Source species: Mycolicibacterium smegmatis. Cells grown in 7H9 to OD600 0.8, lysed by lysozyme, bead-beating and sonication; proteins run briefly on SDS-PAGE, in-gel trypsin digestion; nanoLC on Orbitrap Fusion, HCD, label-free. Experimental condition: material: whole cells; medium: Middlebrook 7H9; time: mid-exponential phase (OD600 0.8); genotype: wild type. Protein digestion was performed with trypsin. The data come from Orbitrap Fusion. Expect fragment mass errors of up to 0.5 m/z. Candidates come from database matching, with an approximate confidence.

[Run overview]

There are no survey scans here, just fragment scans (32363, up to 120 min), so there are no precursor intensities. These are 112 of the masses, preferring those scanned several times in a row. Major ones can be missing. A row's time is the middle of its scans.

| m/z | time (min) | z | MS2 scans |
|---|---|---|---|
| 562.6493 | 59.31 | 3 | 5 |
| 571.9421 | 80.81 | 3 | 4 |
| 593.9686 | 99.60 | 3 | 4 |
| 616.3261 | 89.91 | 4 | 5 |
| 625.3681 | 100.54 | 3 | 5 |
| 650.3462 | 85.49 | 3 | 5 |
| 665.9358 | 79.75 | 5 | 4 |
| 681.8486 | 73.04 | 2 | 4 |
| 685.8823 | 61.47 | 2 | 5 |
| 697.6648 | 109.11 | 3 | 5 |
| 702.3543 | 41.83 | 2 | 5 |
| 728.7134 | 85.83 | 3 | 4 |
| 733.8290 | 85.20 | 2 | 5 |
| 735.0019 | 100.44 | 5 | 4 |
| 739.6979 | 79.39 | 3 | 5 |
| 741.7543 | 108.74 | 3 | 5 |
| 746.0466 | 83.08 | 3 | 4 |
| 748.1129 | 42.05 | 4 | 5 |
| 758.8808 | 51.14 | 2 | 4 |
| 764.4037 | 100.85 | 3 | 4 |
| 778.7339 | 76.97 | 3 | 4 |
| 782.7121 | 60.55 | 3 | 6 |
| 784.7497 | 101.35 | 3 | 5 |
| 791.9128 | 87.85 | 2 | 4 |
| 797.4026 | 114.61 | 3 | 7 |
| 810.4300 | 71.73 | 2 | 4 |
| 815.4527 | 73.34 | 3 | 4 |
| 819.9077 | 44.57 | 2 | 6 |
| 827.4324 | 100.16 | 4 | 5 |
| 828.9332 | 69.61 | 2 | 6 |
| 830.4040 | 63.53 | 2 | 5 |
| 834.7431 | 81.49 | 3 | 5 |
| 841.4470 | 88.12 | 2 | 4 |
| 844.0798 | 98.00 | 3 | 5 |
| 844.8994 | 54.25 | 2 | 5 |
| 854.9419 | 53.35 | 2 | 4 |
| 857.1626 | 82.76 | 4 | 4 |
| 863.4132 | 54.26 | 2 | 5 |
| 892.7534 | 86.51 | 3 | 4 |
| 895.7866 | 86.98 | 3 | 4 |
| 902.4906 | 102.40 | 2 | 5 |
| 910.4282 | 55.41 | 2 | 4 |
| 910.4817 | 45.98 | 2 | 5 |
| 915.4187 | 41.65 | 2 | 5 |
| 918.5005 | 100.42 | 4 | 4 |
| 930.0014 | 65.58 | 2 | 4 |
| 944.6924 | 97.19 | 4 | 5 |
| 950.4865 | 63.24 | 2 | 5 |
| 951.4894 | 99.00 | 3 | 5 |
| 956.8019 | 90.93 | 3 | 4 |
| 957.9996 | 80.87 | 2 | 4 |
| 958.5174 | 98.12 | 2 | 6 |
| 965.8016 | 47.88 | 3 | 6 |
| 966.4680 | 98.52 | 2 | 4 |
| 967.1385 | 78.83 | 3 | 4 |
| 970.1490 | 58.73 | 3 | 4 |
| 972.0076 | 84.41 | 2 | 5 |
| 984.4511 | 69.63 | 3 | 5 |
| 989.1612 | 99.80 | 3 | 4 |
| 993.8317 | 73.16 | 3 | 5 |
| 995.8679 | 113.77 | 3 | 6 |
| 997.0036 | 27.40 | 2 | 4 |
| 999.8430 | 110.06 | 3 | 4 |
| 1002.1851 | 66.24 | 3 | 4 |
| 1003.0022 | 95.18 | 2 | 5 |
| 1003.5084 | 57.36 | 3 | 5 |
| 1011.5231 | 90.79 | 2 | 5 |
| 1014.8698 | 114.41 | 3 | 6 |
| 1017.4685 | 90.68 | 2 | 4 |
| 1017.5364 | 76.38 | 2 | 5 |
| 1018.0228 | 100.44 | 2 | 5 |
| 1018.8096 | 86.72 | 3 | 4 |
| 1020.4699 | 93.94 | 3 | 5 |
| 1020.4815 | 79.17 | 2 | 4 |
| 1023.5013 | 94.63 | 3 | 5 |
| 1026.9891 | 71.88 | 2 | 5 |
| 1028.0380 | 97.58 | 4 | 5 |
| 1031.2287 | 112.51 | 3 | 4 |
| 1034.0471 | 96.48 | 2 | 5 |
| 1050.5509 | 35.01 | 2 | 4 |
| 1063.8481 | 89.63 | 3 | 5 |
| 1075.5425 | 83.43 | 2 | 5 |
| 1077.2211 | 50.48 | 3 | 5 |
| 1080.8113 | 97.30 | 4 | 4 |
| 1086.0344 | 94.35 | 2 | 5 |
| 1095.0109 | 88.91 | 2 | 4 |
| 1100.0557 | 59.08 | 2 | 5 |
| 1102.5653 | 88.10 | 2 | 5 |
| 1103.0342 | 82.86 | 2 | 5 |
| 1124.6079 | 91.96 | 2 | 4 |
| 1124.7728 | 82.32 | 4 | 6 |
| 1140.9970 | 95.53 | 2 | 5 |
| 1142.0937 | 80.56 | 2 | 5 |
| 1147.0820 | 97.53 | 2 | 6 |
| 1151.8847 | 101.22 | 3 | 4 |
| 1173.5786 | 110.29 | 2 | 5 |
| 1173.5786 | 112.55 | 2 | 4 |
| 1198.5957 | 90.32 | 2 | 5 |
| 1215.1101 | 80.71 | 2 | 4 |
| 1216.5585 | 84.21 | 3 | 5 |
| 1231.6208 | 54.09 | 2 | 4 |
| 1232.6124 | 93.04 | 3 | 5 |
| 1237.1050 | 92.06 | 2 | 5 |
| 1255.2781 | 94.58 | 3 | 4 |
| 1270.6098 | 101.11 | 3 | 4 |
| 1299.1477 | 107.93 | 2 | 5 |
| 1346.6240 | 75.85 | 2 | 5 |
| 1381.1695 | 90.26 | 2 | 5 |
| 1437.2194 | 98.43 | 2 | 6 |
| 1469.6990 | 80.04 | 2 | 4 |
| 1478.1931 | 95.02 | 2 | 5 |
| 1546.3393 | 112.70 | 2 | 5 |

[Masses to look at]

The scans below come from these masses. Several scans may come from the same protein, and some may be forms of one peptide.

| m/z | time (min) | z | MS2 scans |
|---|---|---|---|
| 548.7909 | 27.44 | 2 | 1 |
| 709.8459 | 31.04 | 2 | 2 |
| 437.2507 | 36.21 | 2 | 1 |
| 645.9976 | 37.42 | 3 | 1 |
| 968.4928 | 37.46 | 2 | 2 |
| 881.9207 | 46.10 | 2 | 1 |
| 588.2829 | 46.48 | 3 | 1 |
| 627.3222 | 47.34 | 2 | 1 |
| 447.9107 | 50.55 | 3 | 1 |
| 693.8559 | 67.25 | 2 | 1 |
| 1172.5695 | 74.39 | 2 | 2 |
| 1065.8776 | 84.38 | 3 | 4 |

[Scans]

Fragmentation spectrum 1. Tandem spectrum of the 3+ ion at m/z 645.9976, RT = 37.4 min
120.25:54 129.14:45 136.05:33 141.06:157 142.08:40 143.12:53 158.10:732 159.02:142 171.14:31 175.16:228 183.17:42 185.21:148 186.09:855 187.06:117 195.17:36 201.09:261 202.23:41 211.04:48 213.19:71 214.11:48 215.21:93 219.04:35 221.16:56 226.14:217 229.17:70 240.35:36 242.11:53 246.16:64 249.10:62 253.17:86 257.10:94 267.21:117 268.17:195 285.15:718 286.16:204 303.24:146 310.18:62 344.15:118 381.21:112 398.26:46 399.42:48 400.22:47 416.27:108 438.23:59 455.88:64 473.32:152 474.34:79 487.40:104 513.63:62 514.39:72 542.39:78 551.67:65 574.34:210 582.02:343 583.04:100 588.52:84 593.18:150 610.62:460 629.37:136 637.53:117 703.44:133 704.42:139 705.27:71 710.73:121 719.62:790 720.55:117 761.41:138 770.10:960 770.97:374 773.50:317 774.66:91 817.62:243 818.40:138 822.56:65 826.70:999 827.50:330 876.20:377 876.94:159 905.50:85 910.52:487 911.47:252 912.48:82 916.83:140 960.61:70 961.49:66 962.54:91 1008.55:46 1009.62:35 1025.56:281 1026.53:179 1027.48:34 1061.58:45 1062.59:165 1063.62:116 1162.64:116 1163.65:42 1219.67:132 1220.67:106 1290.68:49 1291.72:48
Peaks accounted for:
175.16	y_1
246.16	y_2
303.24	y_3
416.27	y_4
487.40	y_5
574.34	y_6
773.50	y_8
910.52	y_9
455.88	y_9 2+
1025.56	y_10
1162.64	y_11
582.02	y_11 2+
1219.67	y_12
610.62	y_12 2+
1290.68	y_13
719.62	y_14 2+
770.10	y_15 2+
826.70	y_16 2+
876.20	y_17 2+
186.09	b_2
285.15	b_3
229.17	y_2-NH3
267.21	b_3-H2O
268.17	b_3-NH3
381.21	b_4-NH3
629.37	b_6-NH3
158.10	a_2
257.10	a_3
637.53	b_12-H2O 2+ or y_13-NH3 2+
817.62	b_16 2+ or y_16-H2O 2+
120.25	Imm-F
774.66	y_8 iso1
1220.67	y_12 iso1
Plausible peptides: {"NAVLTFAGHDHQASALGAR": "high, 99%"}
From: Carbohydrate kinase FGGY (MSMEI_1337, I7F889)

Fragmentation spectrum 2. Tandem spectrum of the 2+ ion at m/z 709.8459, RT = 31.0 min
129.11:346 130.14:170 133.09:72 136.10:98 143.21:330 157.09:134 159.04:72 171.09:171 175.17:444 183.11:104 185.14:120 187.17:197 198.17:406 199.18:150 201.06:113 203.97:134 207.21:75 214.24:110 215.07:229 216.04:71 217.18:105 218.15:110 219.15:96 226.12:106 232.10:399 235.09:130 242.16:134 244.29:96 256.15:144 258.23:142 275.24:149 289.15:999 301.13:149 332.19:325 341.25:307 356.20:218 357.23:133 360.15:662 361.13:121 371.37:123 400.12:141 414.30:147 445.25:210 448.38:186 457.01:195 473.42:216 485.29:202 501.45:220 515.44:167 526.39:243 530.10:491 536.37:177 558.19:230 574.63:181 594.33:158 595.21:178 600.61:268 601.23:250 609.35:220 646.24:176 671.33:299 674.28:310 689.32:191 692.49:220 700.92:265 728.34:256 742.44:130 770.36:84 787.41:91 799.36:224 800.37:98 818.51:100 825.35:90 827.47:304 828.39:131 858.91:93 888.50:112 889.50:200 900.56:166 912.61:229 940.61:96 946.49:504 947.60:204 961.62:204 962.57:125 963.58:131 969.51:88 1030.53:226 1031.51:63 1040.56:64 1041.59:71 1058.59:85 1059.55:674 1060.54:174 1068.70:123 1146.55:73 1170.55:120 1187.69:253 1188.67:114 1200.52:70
Peaks accounted for:
219.15	y_2
526.39	y_5
889.50	y_8
946.49	y_9
1059.55	y_10
1187.69	y_12
594.33	y_12 2+
674.28	y_13 2+
232.10	b_2
289.15	b_3
360.15	b_4
1030.53	b_10
1200.52	b_12
1041.59	y_10-H2O
609.35	b_7-H2O
332.19	a_4
445.25	a_5 or y_8 2+
530.10	b_6 or y_10 2+
700.92	prec-H2O 2+
361.13	b_4 iso1
947.60	y_9 iso1
1031.51	b_10 iso1
1060.54	y_10 iso1
1188.67	y_12 iso1
Plausible peptides: {"AC[Carbamidomethyl]GAIGPHEHLGVT": "high, 99%"}
From: Carbohydrate kinase FGGY (MSMEI_1337, I7F889)

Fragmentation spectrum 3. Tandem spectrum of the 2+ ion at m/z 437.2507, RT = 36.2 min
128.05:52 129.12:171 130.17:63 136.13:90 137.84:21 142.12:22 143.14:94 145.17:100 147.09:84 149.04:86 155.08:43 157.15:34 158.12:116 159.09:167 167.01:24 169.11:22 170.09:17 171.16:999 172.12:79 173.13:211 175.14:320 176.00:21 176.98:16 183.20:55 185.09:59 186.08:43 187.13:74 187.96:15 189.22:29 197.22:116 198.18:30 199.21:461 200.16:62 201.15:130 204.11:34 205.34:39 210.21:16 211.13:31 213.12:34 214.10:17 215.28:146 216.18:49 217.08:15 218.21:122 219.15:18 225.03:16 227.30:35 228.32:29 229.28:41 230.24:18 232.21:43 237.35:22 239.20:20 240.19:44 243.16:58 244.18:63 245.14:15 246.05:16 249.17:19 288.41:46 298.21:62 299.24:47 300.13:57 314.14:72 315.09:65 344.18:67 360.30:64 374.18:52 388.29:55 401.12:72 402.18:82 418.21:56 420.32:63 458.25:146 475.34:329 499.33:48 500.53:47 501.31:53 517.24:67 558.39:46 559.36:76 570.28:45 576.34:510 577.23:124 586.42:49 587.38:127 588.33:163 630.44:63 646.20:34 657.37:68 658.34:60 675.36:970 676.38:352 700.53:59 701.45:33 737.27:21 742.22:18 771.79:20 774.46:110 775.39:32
Peaks accounted for:
175.14	y_1
418.21	y_3
475.34	y_4
576.34	y_5
675.36	y_6
774.46	y_7
199.21	b_2
298.21	b_3
157.15	y_1-H2O
158.12	y_1-NH3
344.18	y_2-NH3
458.25	y_4-NH3
657.37	y_6-H2O
171.16	a_2
159.09	Imm-W
577.23	y_5 iso1
676.38	y_6 iso1
775.39	y_7 iso1
Plausible peptides: {"VVVTGGWR": "high, 99%"}
From: Carbohydrate kinase FGGY (MSMEI_1337, I7F889)

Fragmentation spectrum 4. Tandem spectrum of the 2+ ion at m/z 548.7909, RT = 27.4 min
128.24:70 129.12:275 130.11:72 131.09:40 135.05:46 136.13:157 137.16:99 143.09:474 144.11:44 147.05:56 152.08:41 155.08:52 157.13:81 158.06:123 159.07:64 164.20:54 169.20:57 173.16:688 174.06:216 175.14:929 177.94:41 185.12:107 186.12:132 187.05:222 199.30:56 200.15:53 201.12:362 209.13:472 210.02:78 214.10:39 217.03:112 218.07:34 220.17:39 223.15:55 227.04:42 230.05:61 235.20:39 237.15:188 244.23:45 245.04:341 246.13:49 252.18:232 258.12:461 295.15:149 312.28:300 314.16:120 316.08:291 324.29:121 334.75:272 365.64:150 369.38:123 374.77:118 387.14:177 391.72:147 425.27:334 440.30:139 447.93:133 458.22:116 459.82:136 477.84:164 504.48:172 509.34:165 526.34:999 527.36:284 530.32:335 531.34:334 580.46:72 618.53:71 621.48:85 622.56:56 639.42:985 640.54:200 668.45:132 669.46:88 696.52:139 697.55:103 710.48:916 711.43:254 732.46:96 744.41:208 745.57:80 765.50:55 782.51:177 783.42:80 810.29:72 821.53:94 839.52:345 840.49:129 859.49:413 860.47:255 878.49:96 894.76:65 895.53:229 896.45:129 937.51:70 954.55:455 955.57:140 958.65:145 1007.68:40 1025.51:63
Peaks accounted for:
175.14	y_1
312.28	y_2
425.27	y_3
526.34	y_4
639.42	y_5
710.48	y_6
839.52	y_7
954.55	y_8
477.84	y_8 2+
1025.51	y_9
143.09	b_2
258.12	b_3
387.14	b_4
458.22	b_5
157.13	y_1-H2O
295.15	y_2-NH3
509.34	y_4-NH3
821.53	y_7-H2O
937.51	y_8-NH3
1007.68	y_9-H2O
440.30	b_5-H2O
230.05	a_3
527.36	y_4 iso1
640.54	y_5 iso1
711.43	y_6 iso1
840.49	y_7 iso1
955.57	y_8 iso1
Plausible peptides: {"AADEALTLHR": "high, 99%"}
From: Carbohydrate kinase FGGY (MSMEI_1337, I7F889)

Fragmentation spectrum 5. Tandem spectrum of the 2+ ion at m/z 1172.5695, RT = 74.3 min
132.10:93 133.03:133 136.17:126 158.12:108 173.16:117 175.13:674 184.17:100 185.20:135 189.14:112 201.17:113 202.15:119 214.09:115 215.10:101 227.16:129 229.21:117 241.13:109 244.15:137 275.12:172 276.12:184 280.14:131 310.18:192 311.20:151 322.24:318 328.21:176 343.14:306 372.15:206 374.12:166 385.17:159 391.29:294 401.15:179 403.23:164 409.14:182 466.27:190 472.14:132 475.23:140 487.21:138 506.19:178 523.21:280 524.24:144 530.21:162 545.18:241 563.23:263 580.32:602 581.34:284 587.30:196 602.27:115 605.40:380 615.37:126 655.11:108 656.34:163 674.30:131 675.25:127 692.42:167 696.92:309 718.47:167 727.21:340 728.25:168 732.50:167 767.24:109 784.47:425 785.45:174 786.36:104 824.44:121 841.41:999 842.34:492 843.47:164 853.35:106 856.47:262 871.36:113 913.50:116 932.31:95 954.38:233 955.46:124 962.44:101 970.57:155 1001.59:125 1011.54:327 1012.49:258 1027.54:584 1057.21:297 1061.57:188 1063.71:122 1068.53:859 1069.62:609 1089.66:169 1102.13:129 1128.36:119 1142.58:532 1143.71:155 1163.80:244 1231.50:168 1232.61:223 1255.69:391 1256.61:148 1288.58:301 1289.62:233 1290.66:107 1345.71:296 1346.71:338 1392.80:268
Peaks accounted for:
175.13	y_1
487.21	y_5
615.37	y_6
856.47	y_9
913.50	y_10
970.57	y_11
1027.54	y_12
1142.58	y_13
1255.69	y_14
1392.80	y_15
696.92	y_15 2+
732.50	y_16 2+
1001.59	y_20 2+
215.10	b_2
343.14	b_3
605.40	b_5
718.47	b_6
1089.66	b_9
158.12	y_1-NH3
587.30	b_5-H2O
853.35	a_7
1061.57	a_9
1163.80	prec-H2O 2+
136.17	Imm-Y
1143.71	y_13 iso1
1256.61	y_14 iso1
Plausible peptides: {"VDQFDIYAHLDGGGPSGQAGALR": "high, 99%"}
From: Small ribosomal subunit protein uS9 (rpsI, A0QSP9)

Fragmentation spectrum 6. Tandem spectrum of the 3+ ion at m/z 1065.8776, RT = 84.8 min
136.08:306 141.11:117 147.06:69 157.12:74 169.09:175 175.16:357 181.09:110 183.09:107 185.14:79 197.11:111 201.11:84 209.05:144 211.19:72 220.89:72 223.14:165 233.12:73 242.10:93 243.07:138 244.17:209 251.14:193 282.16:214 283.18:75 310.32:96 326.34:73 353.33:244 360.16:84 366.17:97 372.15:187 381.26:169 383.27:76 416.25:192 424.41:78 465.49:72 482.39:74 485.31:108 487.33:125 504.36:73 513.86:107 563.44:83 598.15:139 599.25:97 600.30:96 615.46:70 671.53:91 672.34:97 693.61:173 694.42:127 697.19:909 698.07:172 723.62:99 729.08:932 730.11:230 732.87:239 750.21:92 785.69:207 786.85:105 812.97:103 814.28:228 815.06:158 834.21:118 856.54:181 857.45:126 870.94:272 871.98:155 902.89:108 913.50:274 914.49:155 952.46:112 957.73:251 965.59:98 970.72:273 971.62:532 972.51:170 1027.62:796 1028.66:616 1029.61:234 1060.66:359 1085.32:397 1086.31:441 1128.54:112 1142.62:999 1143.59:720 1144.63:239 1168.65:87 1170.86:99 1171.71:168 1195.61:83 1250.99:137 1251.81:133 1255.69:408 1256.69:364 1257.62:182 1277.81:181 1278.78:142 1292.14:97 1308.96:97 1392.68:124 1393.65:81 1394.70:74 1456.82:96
Against scan 5, this peptide measures about 851.49 Da heavier. Recurring here: scan 5's y_9, y_10, y_12, y_13, y_14, y_15, y_15 2+ and y_16 2+. Shifted by that mass: that scan's b_5 to 1456.82 (b_13 here).
Peaks accounted for:
175.16	y_1
416.25	y_4
487.33	y_5
244.17	y_5 2+
615.46	y_6
672.34	y_7
856.54	y_9
913.50	y_10
1027.62	y_12
1142.62	y_13
1255.69	y_14
1392.68	y_15
697.19	y_15 2+
732.87	y_16 2+
814.28	y_17 2+
1250.99	y_24 2+
169.09	b_2
282.16	b_3
381.26	b_4
482.39	b_5
598.15	b_11 2+
671.53	b_12 2+
1456.82	b_13
729.08	b_13 2+
785.69	b_14 2+
1085.32	b_19 2+
1170.86	b_22 2+
157.12	y_1-H2O
563.44	b_6-H2O
141.11	a_2
353.33	a_4
136.08	Imm-Y
857.45	y_9 iso1
914.49	y_10 iso1
1028.66	y_12 iso1
1143.59	y_13 iso1
1256.69	y_14 iso1
1393.65	y_15 iso1
Plausible peptides: {"APLVTVDRVDQFDIYAHLDGGGPSGQAGALR": "high, 99%"}
From: Small ribosomal subunit protein uS9 (rpsI, A0QSP9)

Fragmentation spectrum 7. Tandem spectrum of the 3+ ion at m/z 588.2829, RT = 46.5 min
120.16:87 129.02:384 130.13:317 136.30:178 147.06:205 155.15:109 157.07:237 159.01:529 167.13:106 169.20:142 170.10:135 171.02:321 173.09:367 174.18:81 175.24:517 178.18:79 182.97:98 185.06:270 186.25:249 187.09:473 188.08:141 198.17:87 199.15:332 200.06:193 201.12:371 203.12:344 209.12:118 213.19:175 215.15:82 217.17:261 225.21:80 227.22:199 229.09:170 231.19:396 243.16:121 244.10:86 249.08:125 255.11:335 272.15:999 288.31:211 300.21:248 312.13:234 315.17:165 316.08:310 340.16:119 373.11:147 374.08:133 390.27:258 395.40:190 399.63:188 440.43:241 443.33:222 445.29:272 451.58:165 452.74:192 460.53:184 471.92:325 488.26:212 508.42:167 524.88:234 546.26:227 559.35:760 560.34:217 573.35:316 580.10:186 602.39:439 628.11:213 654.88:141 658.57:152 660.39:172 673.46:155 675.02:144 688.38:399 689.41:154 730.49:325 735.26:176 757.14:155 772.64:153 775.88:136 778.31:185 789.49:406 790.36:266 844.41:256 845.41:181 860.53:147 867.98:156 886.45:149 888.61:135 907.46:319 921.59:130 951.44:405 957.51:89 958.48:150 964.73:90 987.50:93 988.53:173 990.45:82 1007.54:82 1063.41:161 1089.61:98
Peaks accounted for:
175.24	y_1
272.15	y_2
201.12	y_3 2+
559.35	y_5
688.38	y_6
789.49	y_7
888.61	y_8
987.50	y_9
217.17	b_2
316.08	b_3
546.26	b_5
199.15	b_2-H2O
560.34	y_5 iso1
689.41	y_6 iso1
790.36	y_7 iso1
Plausible peptides: {"TDVTETEVVTESAEPR": "high, 99%"}
From: Small ribosomal subunit protein uS9 (rpsI, A0QSP9)

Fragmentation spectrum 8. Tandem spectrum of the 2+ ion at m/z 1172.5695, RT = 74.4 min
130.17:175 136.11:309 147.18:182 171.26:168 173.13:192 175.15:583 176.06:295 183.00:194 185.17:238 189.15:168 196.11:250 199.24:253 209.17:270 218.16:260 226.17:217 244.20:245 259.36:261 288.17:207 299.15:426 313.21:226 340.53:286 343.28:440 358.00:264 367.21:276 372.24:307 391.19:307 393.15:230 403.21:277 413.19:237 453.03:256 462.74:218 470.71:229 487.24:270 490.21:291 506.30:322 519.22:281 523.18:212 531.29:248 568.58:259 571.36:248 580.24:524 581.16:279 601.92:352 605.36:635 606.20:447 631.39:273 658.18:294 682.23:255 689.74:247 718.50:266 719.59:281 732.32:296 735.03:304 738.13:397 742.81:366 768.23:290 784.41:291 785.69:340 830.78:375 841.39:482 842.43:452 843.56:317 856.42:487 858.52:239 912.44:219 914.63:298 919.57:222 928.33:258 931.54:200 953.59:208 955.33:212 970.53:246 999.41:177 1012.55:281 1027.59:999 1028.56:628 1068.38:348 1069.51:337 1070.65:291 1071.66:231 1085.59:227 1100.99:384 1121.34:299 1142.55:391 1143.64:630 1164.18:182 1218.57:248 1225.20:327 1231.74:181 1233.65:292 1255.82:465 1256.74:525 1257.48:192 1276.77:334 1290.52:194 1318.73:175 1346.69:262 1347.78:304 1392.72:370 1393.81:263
The same precursor as scan 5 and at about the same time. Recurring here: scan 5's y_1, y_5, y_9, y_11, y_12, y_13, y_14 and y_15.
Peaks accounted for:
175.15	y_1
288.17	y_2
487.24	y_5
856.42	y_9
970.53	y_11
1027.59	y_12
1142.55	y_13
1255.82	y_14
1392.72	y_15
343.28	b_3
490.21	b_4
605.36	b_5
718.50	b_6
136.11	Imm-Y
1028.56	y_12 iso1
1393.81	y_15 iso1
Plausible peptides: {"VDQFDIYAHLDGGGPSGQAGALR": "high, 99%"}
From: Small ribosomal subunit protein uS9 (rpsI, A0QSP9)

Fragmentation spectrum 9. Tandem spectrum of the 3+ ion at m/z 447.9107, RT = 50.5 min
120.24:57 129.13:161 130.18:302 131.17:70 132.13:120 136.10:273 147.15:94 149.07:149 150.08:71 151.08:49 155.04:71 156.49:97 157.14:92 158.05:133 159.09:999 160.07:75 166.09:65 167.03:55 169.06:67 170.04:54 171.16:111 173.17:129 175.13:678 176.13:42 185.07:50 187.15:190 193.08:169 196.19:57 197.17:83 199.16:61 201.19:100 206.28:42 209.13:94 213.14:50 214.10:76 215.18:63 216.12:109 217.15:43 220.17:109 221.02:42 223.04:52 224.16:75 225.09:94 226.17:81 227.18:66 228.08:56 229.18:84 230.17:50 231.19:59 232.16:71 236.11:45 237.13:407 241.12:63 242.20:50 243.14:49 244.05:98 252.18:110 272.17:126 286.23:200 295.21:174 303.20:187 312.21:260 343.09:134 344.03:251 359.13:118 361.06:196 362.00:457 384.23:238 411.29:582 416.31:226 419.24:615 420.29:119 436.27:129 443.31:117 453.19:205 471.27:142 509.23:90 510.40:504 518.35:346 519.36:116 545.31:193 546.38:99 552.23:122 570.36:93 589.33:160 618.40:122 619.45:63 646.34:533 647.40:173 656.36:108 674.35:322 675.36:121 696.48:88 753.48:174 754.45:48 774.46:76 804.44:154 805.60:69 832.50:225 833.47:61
Peaks accounted for:
175.13	y_1
312.21	y_2
411.29	y_3
510.40	y_4
696.48	y_5
753.48	y_6
419.24	b_3
518.35	b_4
589.33	b_5
646.34	b_6
832.50	b_7
129.13	a_1
286.23	b_2-H2O or b_5-H2O 2+
295.21	b_5 2+ or y_2-NH3
120.24	Imm-F
159.09	Imm-W
420.29	b_3 iso1
519.36	b_4 iso1
647.40	b_6 iso1
754.45	y_6 iso1
833.47	b_7 iso1
Plausible peptides: {"RFDVAGWVVHR": "high, 99%"}
From: Carbohydrate kinase FGGY (MSMEI_1337, I7F889)

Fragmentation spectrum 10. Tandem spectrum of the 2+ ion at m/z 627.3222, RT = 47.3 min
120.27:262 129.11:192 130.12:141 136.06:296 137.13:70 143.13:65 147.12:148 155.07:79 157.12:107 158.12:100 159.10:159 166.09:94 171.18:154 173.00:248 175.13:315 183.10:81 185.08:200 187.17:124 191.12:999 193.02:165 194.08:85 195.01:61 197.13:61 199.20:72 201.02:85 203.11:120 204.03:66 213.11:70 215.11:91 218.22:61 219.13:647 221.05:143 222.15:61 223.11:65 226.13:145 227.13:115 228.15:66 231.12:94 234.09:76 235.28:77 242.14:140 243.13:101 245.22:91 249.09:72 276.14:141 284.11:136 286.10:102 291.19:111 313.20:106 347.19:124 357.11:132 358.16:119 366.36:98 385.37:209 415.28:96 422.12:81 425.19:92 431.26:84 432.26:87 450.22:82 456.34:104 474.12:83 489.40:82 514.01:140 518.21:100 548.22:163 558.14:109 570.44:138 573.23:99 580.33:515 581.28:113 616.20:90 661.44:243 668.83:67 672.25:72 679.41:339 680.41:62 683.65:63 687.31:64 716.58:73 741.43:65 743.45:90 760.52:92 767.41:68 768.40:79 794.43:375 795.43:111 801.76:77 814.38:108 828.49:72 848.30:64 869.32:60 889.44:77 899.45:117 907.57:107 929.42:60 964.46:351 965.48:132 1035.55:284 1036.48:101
Peaks accounted for:
147.12	y_1
234.09	y_2
422.12	y_4
580.33	y_6
679.41	y_7
794.43	y_8
907.57	y_9
964.46	y_10
1035.55	y_11
219.13	b_2
347.19	b_4
129.11	y_1-H2O
889.44	y_9-H2O
201.02	b_2-H2O
814.38	b_9-H2O
191.12	a_2
432.26	a_5
581.28	y_6 iso1
680.41	y_7 iso1
795.43	y_8 iso1
965.48	y_10 iso1
1036.48	y_11 iso1
Plausible peptides: {"AFAGLDVGTTSSK": "high, 99%"}
From: Carbohydrate kinase FGGY (MSMEI_1337, I7F889)

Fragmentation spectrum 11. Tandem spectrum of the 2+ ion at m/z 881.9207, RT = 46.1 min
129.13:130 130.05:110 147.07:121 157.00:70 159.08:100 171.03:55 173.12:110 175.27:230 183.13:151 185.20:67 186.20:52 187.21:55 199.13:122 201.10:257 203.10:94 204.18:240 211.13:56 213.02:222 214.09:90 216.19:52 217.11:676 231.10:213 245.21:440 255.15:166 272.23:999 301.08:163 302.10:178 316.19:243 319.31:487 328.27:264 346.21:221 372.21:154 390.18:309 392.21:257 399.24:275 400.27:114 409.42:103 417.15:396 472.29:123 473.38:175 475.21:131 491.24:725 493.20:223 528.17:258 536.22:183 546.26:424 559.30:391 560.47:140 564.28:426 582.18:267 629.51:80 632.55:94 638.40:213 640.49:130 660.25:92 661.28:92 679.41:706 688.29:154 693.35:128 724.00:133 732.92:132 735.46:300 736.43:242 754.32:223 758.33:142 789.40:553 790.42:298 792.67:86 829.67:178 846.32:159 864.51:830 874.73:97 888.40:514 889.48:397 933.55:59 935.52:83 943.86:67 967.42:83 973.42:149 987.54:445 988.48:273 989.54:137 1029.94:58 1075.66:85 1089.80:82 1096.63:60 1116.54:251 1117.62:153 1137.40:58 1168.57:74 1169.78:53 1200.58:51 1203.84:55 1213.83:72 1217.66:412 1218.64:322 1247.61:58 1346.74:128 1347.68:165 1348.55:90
The same neutral mass as scan 7, in a different charge state and at about the same time. Shared peaks include that scan's b_5, y_1, y_2, y_5, y_6, y_7, y_8 and y_9.
Peaks accounted for:
175.27	y_1
272.23	y_2
472.29	y_4
559.30	y_5
688.29	y_6
789.40	y_7
888.40	y_8
987.54	y_9
1116.54	y_10
1217.66	y_11
1346.74	y_12
217.11	b_2
316.19	b_3
417.15	b_4
546.26	b_5
1075.66	b_10
157.00	y_1-H2O
255.15	y_2-NH3
1200.58	y_11-NH3
199.13	b_2-H2O
399.24	b_4-H2O
528.17	b_5-H2O
758.33	b_7-H2O
560.47	y_5 iso1
790.42	y_7 iso1
988.48	y_9 iso1
1117.62	y_10 iso1
1218.64	y_11 iso1
Plausible peptides: {"TDVTETEVVTESAEPR": "high, 99%"}
From: Small ribosomal subunit protein uS9 (rpsI, A0QSP9)

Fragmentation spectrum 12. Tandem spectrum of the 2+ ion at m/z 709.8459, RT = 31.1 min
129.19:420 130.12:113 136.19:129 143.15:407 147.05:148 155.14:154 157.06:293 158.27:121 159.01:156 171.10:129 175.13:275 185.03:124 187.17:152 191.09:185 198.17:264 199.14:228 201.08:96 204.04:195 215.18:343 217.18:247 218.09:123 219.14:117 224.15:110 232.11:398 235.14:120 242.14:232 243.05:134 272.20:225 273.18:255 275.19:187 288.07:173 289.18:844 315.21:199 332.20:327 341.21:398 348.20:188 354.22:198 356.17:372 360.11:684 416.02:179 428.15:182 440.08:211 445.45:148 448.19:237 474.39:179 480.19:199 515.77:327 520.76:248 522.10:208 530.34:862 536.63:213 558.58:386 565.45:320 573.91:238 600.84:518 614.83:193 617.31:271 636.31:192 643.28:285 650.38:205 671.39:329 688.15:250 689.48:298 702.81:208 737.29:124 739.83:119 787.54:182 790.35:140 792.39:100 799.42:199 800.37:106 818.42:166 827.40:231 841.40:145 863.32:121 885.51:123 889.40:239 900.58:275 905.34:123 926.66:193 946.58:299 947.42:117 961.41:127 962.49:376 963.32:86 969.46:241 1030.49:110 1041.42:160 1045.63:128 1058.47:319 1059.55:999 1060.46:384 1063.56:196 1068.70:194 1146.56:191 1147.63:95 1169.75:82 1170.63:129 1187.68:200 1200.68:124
The same precursor as scan 2 and at about the same time. Recurring here: that scan's b_3, b_4, b_10, b_12, y_8, y_9, y_10 and y_12.
Peaks accounted for:
792.39	y_7
889.40	y_8
946.58	y_9
1059.55	y_10
1187.68	y_12
232.11	b_2
289.18	b_3
360.11	b_4
530.34	b_6
1030.49	b_10
515.77	b_10 2+
1200.68	b_12
600.84	b_12 2+
204.04	a_2
332.20	a_4
445.45	y_8 2+ or a_5
947.42	y_9 iso1
1060.46	y_10 iso1
Plausible peptides: {"AC[Carbamidomethyl]GAIGPHEHLGVT": "high, 99%"}
From: Carbohydrate kinase FGGY (MSMEI_1337, I7F889)

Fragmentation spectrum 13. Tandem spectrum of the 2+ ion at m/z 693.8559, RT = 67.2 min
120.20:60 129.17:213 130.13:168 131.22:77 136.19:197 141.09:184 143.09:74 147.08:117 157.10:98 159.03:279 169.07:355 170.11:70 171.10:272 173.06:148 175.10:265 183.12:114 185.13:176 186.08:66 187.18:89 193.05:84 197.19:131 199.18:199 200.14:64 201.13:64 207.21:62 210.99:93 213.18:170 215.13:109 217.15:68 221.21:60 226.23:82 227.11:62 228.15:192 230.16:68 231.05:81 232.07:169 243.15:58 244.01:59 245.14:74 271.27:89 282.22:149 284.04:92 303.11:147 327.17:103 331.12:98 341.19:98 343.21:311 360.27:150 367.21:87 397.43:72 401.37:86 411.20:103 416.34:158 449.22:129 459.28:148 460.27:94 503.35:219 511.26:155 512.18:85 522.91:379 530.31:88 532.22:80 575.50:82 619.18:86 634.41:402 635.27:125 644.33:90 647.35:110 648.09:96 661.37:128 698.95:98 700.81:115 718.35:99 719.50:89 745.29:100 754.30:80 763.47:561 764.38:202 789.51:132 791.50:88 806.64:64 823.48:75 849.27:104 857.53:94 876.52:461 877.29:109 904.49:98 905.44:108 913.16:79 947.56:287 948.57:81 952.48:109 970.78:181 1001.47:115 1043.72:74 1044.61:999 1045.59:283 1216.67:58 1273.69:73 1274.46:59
Peaks accounted for:
175.10	y_1
232.07	y_2
303.11	y_3
416.34	y_4
503.35	y_5
634.41	y_6
763.47	y_7
876.52	y_8
947.56	y_9
1044.61	y_10
522.91	y_10 2+
1216.67	y_12
1273.69	y_13
171.10	b_2
228.15	b_3
343.21	b_4
511.26	b_6
215.13	y_2-NH3
143.09	a_2
635.27	y_6 iso1
764.38	y_7 iso1
948.57	y_9 iso1
1045.59	y_10 iso1
Plausible peptides: {"LGGDPALEMSLAGR": "high, 99%"}
From: Carbohydrate kinase FGGY (MSMEI_1337, I7F889)

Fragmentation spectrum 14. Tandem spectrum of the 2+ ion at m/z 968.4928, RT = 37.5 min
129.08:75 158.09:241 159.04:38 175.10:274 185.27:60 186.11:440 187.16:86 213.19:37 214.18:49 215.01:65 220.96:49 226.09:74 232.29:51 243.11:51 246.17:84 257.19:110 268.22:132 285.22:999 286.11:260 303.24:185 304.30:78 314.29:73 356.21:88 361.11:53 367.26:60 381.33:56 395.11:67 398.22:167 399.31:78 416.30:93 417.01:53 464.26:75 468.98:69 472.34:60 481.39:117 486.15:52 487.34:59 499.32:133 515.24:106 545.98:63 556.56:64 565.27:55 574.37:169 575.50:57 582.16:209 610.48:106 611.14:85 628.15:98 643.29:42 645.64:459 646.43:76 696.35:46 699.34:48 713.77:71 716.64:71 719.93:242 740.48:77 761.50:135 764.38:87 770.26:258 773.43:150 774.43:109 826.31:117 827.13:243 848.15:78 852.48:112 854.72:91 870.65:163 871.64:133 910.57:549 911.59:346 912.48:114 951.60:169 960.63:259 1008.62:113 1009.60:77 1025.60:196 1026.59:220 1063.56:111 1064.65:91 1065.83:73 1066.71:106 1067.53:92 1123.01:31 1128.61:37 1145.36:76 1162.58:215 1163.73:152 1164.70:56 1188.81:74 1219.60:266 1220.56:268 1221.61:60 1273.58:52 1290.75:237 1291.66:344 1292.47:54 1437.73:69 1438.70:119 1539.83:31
Same neutral mass as scan 1, at another charge and at about the same time. Shared peaks include scan 1's y_6, y_8, y_9, y_10, y_11, y_12, y_12 2+ and y_13.
Peaks accounted for:
175.10	y_1
246.17	y_2
303.24	y_3
416.30	y_4
487.34	y_5
574.37	y_6
773.43	y_8
910.57	y_9
1025.60	y_10
1162.58	y_11
1219.60	y_12
610.48	y_12 2+
1290.75	y_13
1437.73	y_14
186.11	b_2
285.22	b_3
398.22	b_4
499.32	b_5
774.43	b_8
1026.59	b_10
1291.66	b_12
268.22	b_3-NH3
381.33	b_4-NH3
481.39	b_5-H2O
699.34	b_7-H2O
257.19	a_3
158.09	a_2 or y_1-NH3
645.64	y_13 2+ or y_7
1008.62	b_10-H2O or y_10-NH3
575.50	y_6 iso1
911.59	y_9 iso1
1163.73	y_11 iso1
1292.47	b_12 iso1
Plausible peptides: {"NAVLTFAGHDHQASALGAR": "high, 99%"}
From: Carbohydrate kinase FGGY (MSMEI_1337, I7F889)

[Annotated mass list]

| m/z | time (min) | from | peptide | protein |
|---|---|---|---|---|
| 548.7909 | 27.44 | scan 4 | AADEALTLHR | Carbohydrate kinase FGGY (I7F889) |
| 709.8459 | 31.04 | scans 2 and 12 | AC[Carbamidomethyl]GAIGPHEHLGVT | Carbohydrate kinase FGGY (I7F889) |
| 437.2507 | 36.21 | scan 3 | VVVTGGWR | Carbohydrate kinase FGGY (I7F889) |
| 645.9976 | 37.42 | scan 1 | NAVLTFAGHDHQASALGAR | Carbohydrate kinase FGGY (I7F889) |
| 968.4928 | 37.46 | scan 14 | NAVLTFAGHDHQASALGAR | Carbohydrate kinase FGGY (I7F889) |
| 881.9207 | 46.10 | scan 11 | TDVTETEVVTESAEPR | rpsI |
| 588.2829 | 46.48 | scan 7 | TDVTETEVVTESAEPR | rpsI |
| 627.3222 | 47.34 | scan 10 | AFAGLDVGTTSSK | Carbohydrate kinase FGGY (I7F889) |
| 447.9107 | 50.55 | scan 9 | RFDVAGWVVHR | Carbohydrate kinase FGGY (I7F889) |
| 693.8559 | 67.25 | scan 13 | LGGDPALEMSLAGR | Carbohydrate kinase FGGY (I7F889) |
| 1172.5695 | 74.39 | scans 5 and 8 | VDQFDIYAHLDGGGPSGQAGALR | rpsI |
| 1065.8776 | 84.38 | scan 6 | APLVTVDRVDQFDIYAHLDGGGPSGQAGALR | rpsI |

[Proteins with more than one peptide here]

- Scans 1, 2, 3, 4, 9, 10, 12, 13 and 14: 7 peptides of Carbohydrate kinase FGGY (MSMEI_1337, I7F889). These scans cover residues 35-47, 182-206, 256-274, 371-380, 392-399 and 435-448 of its 448 residues.
- Scans 5, 6, 7, 8 and 11: 3 peptides of Small ribosomal subunit protein uS9 (rpsI, A0QSP9). These scans cover residues 2-17 and 70-100 of its 150 residues.